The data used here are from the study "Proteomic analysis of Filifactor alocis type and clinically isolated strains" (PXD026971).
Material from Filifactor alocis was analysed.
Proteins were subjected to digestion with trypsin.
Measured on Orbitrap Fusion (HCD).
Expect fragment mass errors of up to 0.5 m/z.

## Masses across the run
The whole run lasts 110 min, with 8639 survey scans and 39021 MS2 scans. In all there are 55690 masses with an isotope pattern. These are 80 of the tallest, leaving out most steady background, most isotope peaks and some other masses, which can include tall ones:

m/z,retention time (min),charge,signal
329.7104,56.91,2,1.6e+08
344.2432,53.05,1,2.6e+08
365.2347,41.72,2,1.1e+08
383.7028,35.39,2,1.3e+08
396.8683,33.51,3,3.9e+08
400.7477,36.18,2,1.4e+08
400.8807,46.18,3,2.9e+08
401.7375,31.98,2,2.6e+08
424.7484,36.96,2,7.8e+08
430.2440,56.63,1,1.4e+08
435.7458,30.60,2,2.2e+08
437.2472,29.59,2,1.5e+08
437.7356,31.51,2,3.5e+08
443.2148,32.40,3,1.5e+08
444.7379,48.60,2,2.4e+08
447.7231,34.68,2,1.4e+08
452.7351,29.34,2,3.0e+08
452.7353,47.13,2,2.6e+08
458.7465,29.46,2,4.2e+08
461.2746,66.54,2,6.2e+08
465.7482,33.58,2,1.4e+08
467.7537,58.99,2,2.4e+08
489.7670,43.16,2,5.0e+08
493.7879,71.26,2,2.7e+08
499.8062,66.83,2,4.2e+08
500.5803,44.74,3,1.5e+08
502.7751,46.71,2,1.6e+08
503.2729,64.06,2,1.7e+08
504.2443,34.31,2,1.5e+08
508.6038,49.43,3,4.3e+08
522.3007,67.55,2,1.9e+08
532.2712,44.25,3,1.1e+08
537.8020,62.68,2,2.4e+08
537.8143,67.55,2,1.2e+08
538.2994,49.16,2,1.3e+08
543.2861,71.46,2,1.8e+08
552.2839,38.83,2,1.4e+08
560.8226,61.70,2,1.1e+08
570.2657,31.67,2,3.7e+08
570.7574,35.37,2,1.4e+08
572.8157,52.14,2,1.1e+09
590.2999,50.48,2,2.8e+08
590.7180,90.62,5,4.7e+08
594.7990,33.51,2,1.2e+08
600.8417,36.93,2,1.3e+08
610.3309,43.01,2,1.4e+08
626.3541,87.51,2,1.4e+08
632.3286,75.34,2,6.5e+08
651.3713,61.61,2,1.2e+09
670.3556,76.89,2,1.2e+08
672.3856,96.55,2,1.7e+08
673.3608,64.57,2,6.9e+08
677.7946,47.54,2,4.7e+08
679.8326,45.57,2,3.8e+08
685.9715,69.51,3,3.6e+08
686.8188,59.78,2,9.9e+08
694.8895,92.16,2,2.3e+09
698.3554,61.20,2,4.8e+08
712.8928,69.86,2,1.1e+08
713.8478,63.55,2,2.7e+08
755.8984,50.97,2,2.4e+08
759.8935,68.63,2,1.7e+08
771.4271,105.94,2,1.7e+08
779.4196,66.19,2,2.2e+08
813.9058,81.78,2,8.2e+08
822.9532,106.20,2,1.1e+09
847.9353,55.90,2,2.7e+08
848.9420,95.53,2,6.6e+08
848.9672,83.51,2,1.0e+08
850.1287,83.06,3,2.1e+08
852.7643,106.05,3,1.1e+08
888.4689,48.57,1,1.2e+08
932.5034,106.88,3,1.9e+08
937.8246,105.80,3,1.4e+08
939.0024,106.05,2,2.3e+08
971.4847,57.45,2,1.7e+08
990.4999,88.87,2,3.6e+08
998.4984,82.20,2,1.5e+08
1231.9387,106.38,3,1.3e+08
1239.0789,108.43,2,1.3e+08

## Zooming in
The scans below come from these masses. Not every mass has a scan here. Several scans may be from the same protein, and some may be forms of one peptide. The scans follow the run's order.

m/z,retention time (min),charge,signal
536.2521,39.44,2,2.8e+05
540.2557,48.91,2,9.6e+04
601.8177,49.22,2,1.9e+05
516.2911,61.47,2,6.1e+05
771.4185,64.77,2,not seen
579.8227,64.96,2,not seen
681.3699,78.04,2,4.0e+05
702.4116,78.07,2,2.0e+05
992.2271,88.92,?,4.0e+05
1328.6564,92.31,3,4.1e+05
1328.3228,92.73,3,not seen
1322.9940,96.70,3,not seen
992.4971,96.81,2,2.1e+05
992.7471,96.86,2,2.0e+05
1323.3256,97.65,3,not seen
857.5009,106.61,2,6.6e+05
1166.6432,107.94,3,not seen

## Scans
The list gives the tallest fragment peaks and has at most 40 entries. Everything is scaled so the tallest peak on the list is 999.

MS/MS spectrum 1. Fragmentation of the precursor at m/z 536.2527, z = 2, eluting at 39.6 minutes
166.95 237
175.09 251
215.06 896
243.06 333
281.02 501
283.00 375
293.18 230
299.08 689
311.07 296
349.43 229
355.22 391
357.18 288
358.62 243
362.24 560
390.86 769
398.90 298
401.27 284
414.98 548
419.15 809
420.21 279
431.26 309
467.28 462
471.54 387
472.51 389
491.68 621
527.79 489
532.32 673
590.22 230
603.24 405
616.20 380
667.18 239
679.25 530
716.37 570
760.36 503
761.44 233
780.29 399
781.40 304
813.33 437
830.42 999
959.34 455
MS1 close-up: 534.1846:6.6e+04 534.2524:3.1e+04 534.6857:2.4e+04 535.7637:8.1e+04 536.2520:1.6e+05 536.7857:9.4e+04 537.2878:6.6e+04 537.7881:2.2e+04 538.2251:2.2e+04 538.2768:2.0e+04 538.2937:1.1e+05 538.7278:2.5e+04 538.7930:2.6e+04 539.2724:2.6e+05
Likeliest peptide: no peptide assigned

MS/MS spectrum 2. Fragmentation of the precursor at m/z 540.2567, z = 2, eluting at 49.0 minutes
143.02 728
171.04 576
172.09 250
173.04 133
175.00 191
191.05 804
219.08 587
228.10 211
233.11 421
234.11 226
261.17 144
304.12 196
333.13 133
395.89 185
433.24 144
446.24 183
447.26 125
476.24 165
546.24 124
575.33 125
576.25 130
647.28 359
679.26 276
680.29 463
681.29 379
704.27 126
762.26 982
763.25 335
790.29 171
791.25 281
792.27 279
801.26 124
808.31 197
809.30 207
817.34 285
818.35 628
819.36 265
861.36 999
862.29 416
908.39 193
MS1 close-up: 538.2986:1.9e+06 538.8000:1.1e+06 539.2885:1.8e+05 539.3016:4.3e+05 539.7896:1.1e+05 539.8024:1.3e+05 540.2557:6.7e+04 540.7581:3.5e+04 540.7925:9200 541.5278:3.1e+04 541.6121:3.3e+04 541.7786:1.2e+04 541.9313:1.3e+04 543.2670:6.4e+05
Likeliest peptide: SMVDTIEER (prob. 0.99)
Assigned peaks:
mz,ion
175.00,y1
191.05,a2
219.08,b2
304.12,y2
433.24,y3
546.24,y4
647.28,y5
762.26,y6
763.25,y6 isotope
861.36,y7
862.29,y7 isotope

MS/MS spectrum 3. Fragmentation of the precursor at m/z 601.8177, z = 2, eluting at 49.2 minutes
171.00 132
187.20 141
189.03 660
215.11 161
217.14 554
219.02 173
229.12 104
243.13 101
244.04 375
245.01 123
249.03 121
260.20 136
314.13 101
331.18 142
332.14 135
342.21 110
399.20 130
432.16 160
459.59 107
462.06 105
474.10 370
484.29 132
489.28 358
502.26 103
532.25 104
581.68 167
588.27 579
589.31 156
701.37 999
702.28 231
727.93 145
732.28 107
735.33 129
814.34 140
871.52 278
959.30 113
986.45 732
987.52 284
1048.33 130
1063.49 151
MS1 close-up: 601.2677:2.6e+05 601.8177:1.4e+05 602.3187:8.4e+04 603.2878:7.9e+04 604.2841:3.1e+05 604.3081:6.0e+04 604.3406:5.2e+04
Likeliest peptide: SEDGILVGTSPK (prob. 0.99)
Assigned peaks:
mz,ion
189.03,a2
217.14,b2
244.04,y2
314.13,b3-18 or y3-17
331.18,y3
432.16,y4
474.10,a5
484.29,b5-18
489.28,y5
502.26,b5
588.27,y6
589.31,y6 isotope
701.37,y7
702.28,y7 isotope
814.34,y8
871.52,y9
959.30,b10
986.45,y10
987.52,y10 isotope

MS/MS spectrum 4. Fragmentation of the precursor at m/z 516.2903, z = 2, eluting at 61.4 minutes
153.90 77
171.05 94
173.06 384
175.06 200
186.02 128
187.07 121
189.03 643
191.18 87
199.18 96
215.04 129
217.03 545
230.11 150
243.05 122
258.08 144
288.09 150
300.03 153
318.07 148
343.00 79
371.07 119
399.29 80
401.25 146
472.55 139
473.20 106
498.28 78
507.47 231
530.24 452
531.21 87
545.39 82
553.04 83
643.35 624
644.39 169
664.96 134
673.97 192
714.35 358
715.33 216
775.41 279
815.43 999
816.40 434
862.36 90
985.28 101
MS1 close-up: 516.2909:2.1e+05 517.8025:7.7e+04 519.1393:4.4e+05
Likeliest peptide: SETALELIR (prob. 0.99)
Assigned peaks:
mz,ion
175.06,y1
189.03,a2
217.03,b2
288.09,y2
300.03,b3-18
318.07,b3
371.07,b4-18
401.25,y3
473.20,y8^2
507.47,prec-18^2
530.24,y4
531.21,y4 isotope
643.35,y5
644.39,y5 isotope
714.35,y6
715.33,y6 isotope
815.43,y7
816.40,y7 isotope

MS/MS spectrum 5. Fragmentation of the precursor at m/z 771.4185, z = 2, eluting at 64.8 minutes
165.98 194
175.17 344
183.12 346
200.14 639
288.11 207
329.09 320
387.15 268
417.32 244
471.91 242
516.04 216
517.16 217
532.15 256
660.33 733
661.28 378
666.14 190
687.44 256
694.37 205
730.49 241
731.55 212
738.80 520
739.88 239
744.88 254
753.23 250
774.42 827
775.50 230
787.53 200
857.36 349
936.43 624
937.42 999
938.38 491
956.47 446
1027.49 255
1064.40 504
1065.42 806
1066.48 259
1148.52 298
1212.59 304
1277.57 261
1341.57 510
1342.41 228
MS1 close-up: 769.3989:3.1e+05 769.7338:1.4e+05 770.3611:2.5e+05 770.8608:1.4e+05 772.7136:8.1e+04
Likeliest peptide: LANDTAVAVDQLGVR (prob. 0.80)
Assigned peaks:
mz,ion
175.17,y1
687.44,y6
857.36,y8
956.47,y9
1027.49,y10

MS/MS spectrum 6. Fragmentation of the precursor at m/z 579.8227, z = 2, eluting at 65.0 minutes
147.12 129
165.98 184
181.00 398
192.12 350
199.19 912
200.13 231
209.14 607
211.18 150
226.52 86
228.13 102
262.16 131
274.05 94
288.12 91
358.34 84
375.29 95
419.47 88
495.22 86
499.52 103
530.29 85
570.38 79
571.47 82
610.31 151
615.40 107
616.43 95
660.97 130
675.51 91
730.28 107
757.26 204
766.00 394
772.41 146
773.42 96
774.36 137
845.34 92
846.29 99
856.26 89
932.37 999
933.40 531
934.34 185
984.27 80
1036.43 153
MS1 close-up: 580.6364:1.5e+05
Likeliest peptide: LISDDVVEIR (prob. 0.75)
Assigned peaks:
mz,ion
199.19,a2
209.14,b2-18
288.12,y2
570.38,prec-18^2
615.40,y5
730.28,y6
845.34,y7
932.37,y8
933.40,y8 isotope
984.27,b9

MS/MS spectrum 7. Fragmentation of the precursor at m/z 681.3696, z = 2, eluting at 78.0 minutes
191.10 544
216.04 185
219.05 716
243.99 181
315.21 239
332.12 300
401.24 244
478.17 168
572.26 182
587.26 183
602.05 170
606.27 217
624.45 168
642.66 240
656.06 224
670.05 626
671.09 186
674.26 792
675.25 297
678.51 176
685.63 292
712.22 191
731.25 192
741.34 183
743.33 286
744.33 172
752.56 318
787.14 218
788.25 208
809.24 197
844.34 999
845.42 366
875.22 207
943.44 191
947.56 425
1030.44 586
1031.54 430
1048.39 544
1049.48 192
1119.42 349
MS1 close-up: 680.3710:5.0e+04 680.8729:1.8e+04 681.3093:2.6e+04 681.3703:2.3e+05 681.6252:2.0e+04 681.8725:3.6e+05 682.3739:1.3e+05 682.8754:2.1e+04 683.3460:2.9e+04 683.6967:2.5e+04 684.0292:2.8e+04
Likeliest peptide: AFLSVGLPVDSEK (prob. 0.98)
Assigned peaks:
mz,ion
191.10,a2
219.05,b2
332.12,b3
401.24,b4-18
478.17,y4
572.26,y11^2
674.26,y6
675.25,y6 isotope
844.34,y8
845.42,y8 isotope
943.44,y9
1030.44,y10
1031.54,y10 isotope

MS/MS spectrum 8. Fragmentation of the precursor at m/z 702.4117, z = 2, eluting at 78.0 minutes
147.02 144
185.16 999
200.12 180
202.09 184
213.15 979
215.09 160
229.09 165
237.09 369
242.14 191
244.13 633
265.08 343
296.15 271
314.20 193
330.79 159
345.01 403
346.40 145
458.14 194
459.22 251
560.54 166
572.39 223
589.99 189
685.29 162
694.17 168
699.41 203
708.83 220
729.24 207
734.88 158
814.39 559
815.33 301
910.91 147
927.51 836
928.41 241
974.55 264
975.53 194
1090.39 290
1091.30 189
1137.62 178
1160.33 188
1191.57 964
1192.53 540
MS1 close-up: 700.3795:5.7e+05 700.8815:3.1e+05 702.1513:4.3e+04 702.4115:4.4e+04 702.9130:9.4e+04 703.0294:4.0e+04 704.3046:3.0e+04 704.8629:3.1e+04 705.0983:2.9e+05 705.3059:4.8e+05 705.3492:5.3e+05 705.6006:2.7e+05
Likeliest peptide: LVTYINEIITPK (prob. 0.99)
Assigned peaks:
mz,ion
147.02,y1
185.16,a2
213.15,b2
244.13,y2
296.15,b3-18
314.20,b3
345.01,y3
458.14,y4
459.22,b4-18
572.39,b5-18
694.17,prec-17^2
814.39,y7
815.33,y7 isotope
927.51,y8
1090.39,y9
1091.30,y9 isotope
1160.33,b10
1191.57,y10
1192.53,y10 isotope

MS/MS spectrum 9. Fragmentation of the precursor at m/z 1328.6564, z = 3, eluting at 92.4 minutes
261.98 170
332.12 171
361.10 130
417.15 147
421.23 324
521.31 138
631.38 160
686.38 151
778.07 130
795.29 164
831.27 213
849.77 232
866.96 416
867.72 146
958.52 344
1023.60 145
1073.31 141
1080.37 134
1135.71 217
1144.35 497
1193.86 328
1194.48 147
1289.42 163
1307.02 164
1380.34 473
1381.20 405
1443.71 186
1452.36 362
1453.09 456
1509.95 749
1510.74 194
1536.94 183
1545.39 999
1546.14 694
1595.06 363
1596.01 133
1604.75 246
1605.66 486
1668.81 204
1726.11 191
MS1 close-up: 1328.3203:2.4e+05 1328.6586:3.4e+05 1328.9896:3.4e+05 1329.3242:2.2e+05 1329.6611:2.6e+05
Likeliest peptide: VSYAINM[Oxidation]VAN[Deamidated]GSPYIVQNQALKPFATDDGYTYLSVR picked at isotope +1 (prob. 0.85)
Assigned peaks:
mz,ion
332.12,b3-18
361.10,y3
421.23,b4
631.38,b6-17
795.29,b7
866.96,y15^2
958.52,y8
1073.31,y9
1080.37,b10 or y19^2
1144.35,y20^2
1193.86,y21^2
1289.42,y11 or y35-18^3
1380.34,y24^2
1443.71,y26-17^2 or y26-18^2
1452.36,y26^2
1509.95,y27^2
1545.39,y28^2
1595.06,y29^2
1604.75,y14
1668.81,y30^2 or a16

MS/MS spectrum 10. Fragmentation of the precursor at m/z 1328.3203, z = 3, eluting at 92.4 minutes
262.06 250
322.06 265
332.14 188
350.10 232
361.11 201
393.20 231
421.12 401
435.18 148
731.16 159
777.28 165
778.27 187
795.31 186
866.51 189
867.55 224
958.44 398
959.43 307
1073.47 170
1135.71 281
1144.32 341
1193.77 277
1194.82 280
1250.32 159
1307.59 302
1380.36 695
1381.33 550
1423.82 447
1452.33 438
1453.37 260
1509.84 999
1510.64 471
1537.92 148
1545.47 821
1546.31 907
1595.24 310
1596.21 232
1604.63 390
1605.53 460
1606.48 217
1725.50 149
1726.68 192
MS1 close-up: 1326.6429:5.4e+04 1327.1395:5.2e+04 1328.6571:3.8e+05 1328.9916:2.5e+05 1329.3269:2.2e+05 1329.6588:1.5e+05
Likeliest peptide: VSYAINM[Oxidation]VAN[Deamidated]GSPYIVQNQALKPFATDDGYTYLSVR (prob. 0.95)
Assigned peaks:
mz,ion
322.06,a3
332.14,b3-18
350.10,b3
361.11,y3
393.20,a4
421.12,b4
777.28,b7-18
778.27,b7-17
795.31,b7
958.44,y8
959.43,y8 isotope
1073.47,y9
1144.32,y20^2
1193.77,y21^2
1250.32,y22^2
1380.36,y24^2
1423.82,y25^2
1452.33,y26^2
1509.84,y27^2
1545.47,y28^2
1595.24,y29^2
1604.63,y14
1605.53,y14 isotope
1725.50,y31^2

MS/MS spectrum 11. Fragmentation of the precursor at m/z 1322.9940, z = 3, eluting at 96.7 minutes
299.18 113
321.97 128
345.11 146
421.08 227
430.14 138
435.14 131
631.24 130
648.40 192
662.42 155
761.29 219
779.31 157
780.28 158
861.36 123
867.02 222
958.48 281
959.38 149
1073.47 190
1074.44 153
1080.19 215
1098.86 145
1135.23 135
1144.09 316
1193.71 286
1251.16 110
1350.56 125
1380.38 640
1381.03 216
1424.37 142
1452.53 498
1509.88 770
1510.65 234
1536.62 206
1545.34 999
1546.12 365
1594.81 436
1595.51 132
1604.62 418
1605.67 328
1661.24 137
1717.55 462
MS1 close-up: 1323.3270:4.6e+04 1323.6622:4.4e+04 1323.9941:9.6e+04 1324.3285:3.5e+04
Relative to scan 10, the neutral mass is about 15.98 Da lighter. Recurring here: that scan's y14, y20^2, y21^2, y24^2, y26^2, y27^2, y28^2 and y29^2. Shifted by that mass, divided by the ion's charge: that scan's b7 to 779.31, y31^2 to 1717.55.
Likeliest peptide: VSYAINMVAN[Deamidated]GSPYIVQNQALKPFATDDGYTYLSVR (prob. 0.75)
Assigned peaks:
mz,ion
321.97,a3
421.08,b4
631.24,b6-17
648.40,b6
761.29,b7-18
779.31,b7
861.36,b8-17
867.02,y15^2
958.48,y8
959.38,y8 isotope
1073.47,y9
1074.44,y9 isotope
1080.19,y19^2
1135.23,y20-18^2
1144.09,y20^2
1193.71,y21^2
1380.38,y24^2
1452.53,y26^2
1509.88,y27^2
1545.34,y28^2
1594.81,y29^2
1604.62,y14
1605.67,y14 isotope
1717.55,y31^2

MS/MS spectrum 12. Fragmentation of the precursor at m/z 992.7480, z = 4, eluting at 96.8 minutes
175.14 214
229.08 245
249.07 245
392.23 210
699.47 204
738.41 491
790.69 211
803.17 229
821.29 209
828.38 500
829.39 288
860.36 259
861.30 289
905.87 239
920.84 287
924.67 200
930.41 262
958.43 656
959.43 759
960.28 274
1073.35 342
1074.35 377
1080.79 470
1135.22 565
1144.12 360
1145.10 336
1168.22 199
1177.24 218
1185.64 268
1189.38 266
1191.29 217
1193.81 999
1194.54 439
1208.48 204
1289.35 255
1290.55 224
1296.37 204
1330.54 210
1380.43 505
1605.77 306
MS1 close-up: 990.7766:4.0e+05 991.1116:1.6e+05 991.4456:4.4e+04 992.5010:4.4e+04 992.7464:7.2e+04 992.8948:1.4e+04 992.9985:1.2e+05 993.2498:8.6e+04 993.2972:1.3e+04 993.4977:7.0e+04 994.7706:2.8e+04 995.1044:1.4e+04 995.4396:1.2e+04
Likeliest peptide: VSYAINMVAN[Deamidated]GSPYIVQNQALKPFATDDGYTYLSVR picked at isotope +1 (prob. 0.65); or VSYAINMVANGSPYIVQN[Deamidated]QALKPFATDDGYTYLSVR picked at isotope +1 (prob. 0.10); or VSYAIN[Deamidated]MVANGSPYIVQNQALKPFATDDGYTYLSVR picked at isotope +1 (prob. 0.10)
Assigned peaks (top candidate):
mz,ion
175.14,y1
738.41,y6
803.17,y14^2
860.36,b8-18
861.30,b8-17
958.43,y8
959.43,y17^2
1073.35,y9
1144.12,y20^2
1191.29,b12-17
1193.81,y21^2
1208.48,b12
1289.35,y11
1290.55,y11 isotope
1330.54,b25-18^2
1380.43,y24^2

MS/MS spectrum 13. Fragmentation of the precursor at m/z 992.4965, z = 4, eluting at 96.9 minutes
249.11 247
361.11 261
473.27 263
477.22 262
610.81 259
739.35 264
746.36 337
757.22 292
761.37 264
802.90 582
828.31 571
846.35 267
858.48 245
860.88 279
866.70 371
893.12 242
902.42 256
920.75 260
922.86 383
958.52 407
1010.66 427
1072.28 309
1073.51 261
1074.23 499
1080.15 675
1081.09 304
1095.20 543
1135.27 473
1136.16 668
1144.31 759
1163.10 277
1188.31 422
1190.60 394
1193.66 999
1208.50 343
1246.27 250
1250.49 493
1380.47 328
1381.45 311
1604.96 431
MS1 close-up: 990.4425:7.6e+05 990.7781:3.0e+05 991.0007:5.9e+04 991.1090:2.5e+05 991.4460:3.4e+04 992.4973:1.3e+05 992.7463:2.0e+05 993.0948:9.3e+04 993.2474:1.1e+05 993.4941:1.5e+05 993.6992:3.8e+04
Relative to scan 10, this peptide measures about 15.98 Da lighter. Shared peaks include scan 10's y3, y8, y14, y20^2, y21^2, y22^2 and y24^2.
Likeliest peptide: VSYAINMVAN[Deamidated]GSPYIVQNQALKPFATDDGYTYLSVR (prob. 0.75); or VSYAIN[Deamidated]MVANGSPYIVQNQALKPFATDDGYTYLSVR (prob. 0.05)
Assigned peaks (top candidate):
mz,ion
361.11,y3
757.22,y20-18^3
761.37,b7-18
802.90,y14^2
920.75,y24^3
958.52,y8
1080.15,y19^2
1144.31,y20^2
1188.31,y10
1190.60,b12-18
1193.66,y21^2
1208.50,b12
1250.49,y22^2
1380.47,y24^2
1604.96,y14

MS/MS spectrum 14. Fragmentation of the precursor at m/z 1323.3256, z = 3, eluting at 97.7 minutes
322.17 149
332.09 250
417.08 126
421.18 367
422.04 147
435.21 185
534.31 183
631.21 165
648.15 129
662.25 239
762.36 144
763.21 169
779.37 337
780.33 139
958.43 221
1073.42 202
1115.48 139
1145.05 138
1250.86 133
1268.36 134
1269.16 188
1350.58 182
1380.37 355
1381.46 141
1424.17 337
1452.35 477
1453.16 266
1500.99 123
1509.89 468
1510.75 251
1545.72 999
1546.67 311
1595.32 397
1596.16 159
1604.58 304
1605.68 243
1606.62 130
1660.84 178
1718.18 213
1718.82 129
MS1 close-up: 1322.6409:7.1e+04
Likeliest peptide: VSYAINMVAN[Deamidated]GSPYIVQNQALKPFATDDGYTYLSVR picked at isotope +1 (prob. 0.65); or VSYAINMVANGSPYIVQN[Deamidated]QALKPFATDDGYTYLSVR picked at isotope +1 (prob. 0.15)
Assigned peaks (top candidate):
mz,ion
322.17,a3
332.09,b3-18
421.18,b4
422.04,b4 isotope
534.31,b5
631.21,b6-17
648.15,b6
762.36,b7-17
763.21,y20^3
779.37,b7
780.33,b7 isotope
958.43,y8
1073.42,y9
1380.37,y24^2
1424.17,y25^2
1452.35,y26^2
1509.89,y27^2
1545.72,y28^2
1604.58,y14
1605.68,y14 isotope

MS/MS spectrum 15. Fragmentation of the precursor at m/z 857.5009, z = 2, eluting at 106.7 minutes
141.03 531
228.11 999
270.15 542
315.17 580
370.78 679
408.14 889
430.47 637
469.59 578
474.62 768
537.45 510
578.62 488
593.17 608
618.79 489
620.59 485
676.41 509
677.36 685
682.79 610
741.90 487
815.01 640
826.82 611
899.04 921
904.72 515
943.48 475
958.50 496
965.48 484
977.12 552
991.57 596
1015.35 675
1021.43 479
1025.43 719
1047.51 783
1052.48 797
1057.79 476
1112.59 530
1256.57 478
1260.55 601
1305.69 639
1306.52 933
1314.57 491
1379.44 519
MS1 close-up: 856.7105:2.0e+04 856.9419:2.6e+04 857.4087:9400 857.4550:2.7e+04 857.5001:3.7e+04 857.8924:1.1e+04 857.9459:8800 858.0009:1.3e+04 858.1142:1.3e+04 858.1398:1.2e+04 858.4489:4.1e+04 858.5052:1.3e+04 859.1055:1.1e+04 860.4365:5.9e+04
Likeliest peptide: GIGLLDIQNLFGVGAVK (prob. 0.40)
Assigned peaks:
mz,ion
228.11,b3
677.36,y7
904.72,y9
1260.55,y12

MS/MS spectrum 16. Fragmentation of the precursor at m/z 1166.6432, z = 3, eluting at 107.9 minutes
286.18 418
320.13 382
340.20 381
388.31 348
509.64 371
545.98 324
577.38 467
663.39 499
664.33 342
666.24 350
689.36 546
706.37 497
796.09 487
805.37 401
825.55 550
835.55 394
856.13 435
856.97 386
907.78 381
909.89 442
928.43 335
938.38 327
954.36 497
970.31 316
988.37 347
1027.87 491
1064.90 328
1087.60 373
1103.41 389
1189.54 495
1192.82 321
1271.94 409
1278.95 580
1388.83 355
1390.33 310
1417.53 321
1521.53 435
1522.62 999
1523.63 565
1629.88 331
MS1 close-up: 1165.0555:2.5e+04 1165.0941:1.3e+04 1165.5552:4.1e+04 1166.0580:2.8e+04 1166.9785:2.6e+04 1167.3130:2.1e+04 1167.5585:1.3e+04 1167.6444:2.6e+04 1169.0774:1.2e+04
Likeliest peptide: not identified

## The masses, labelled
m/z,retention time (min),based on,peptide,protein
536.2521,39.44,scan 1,unassigned,-
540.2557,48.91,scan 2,SMVDTIEER,Ribonucleoside-diphosphate reductase (D6GU31)
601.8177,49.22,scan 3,SEDGILVGTSPK,hprK
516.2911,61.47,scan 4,SETALELIR,hprK
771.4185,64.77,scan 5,LANDTAVAVDQLGVR (uncertain),"Ribonucleoside-diphosphate reductase (D6GU31), if the peptide is right"
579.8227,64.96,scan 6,LISDDVVEIR (uncertain),"hprK, if the peptide is right"
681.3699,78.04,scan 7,AFLSVGLPVDSEK,Ribonucleoside-diphosphate reductase (D6GU31)
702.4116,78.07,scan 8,LVTYINEIITPK,hprK
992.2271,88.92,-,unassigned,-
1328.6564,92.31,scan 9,VSYAINM[Oxidation]VAN[Deamidated]GSPYIVQNQALKPFATDDGYTYLSVR picked at isotope +1,Copper amine oxidase-like N-terminal domain-containing protein (D6GTQ0)
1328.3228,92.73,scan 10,VSYAINM[Oxidation]VAN[Deamidated]GSPYIVQNQALKPFATDDGYTYLSVR,Copper amine oxidase-like N-terminal domain-containing protein (D6GTQ0)
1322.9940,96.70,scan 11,VSYAINMVAN[Deamidated]GSPYIVQNQALKPFATDDGYTYLSVR (uncertain),"Copper amine oxidase-like N-terminal domain-containing protein (D6GTQ0), if the peptide is right"
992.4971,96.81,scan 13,VSYAINMVAN[Deamidated]GSPYIVQNQALKPFATDDGYTYLSVR (site uncertain),Copper amine oxidase-like N-terminal domain-containing protein (D6GTQ0)
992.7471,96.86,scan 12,VSYAINMVAN[Deamidated]GSPYIVQNQALKPFATDDGYTYLSVR picked at isotope +1 (uncertain),Copper amine oxidase-like N-terminal domain-containing protein (D6GTQ0)
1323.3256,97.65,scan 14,VSYAINMVAN[Deamidated]GSPYIVQNQALKPFATDDGYTYLSVR picked at isotope +1 (uncertain),"Copper amine oxidase-like N-terminal domain-containing protein (D6GTQ0), if the peptide is right"
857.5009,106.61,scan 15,GIGLLDIQNLFGVGAVK (only a guess),"hprK, if the peptide is right"
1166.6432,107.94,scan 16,unassigned,-

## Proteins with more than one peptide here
- Scans 2 and 7: 2 peptides of Ribonucleoside-diphosphate reductase (HMPREF0389_01621, D6GU31). These scans cover residues 25-37 and 40-48 of its 842 residues. Scan 5 may belong here too.
- Scans 3, 4 and 8: 3 peptides of HPr kinase/phosphorylase (hprK, D6GS97). These scans cover residues 129-140, 166-174 and 190-201 of its 317 residues. Scans 6 and 15 may belong here too.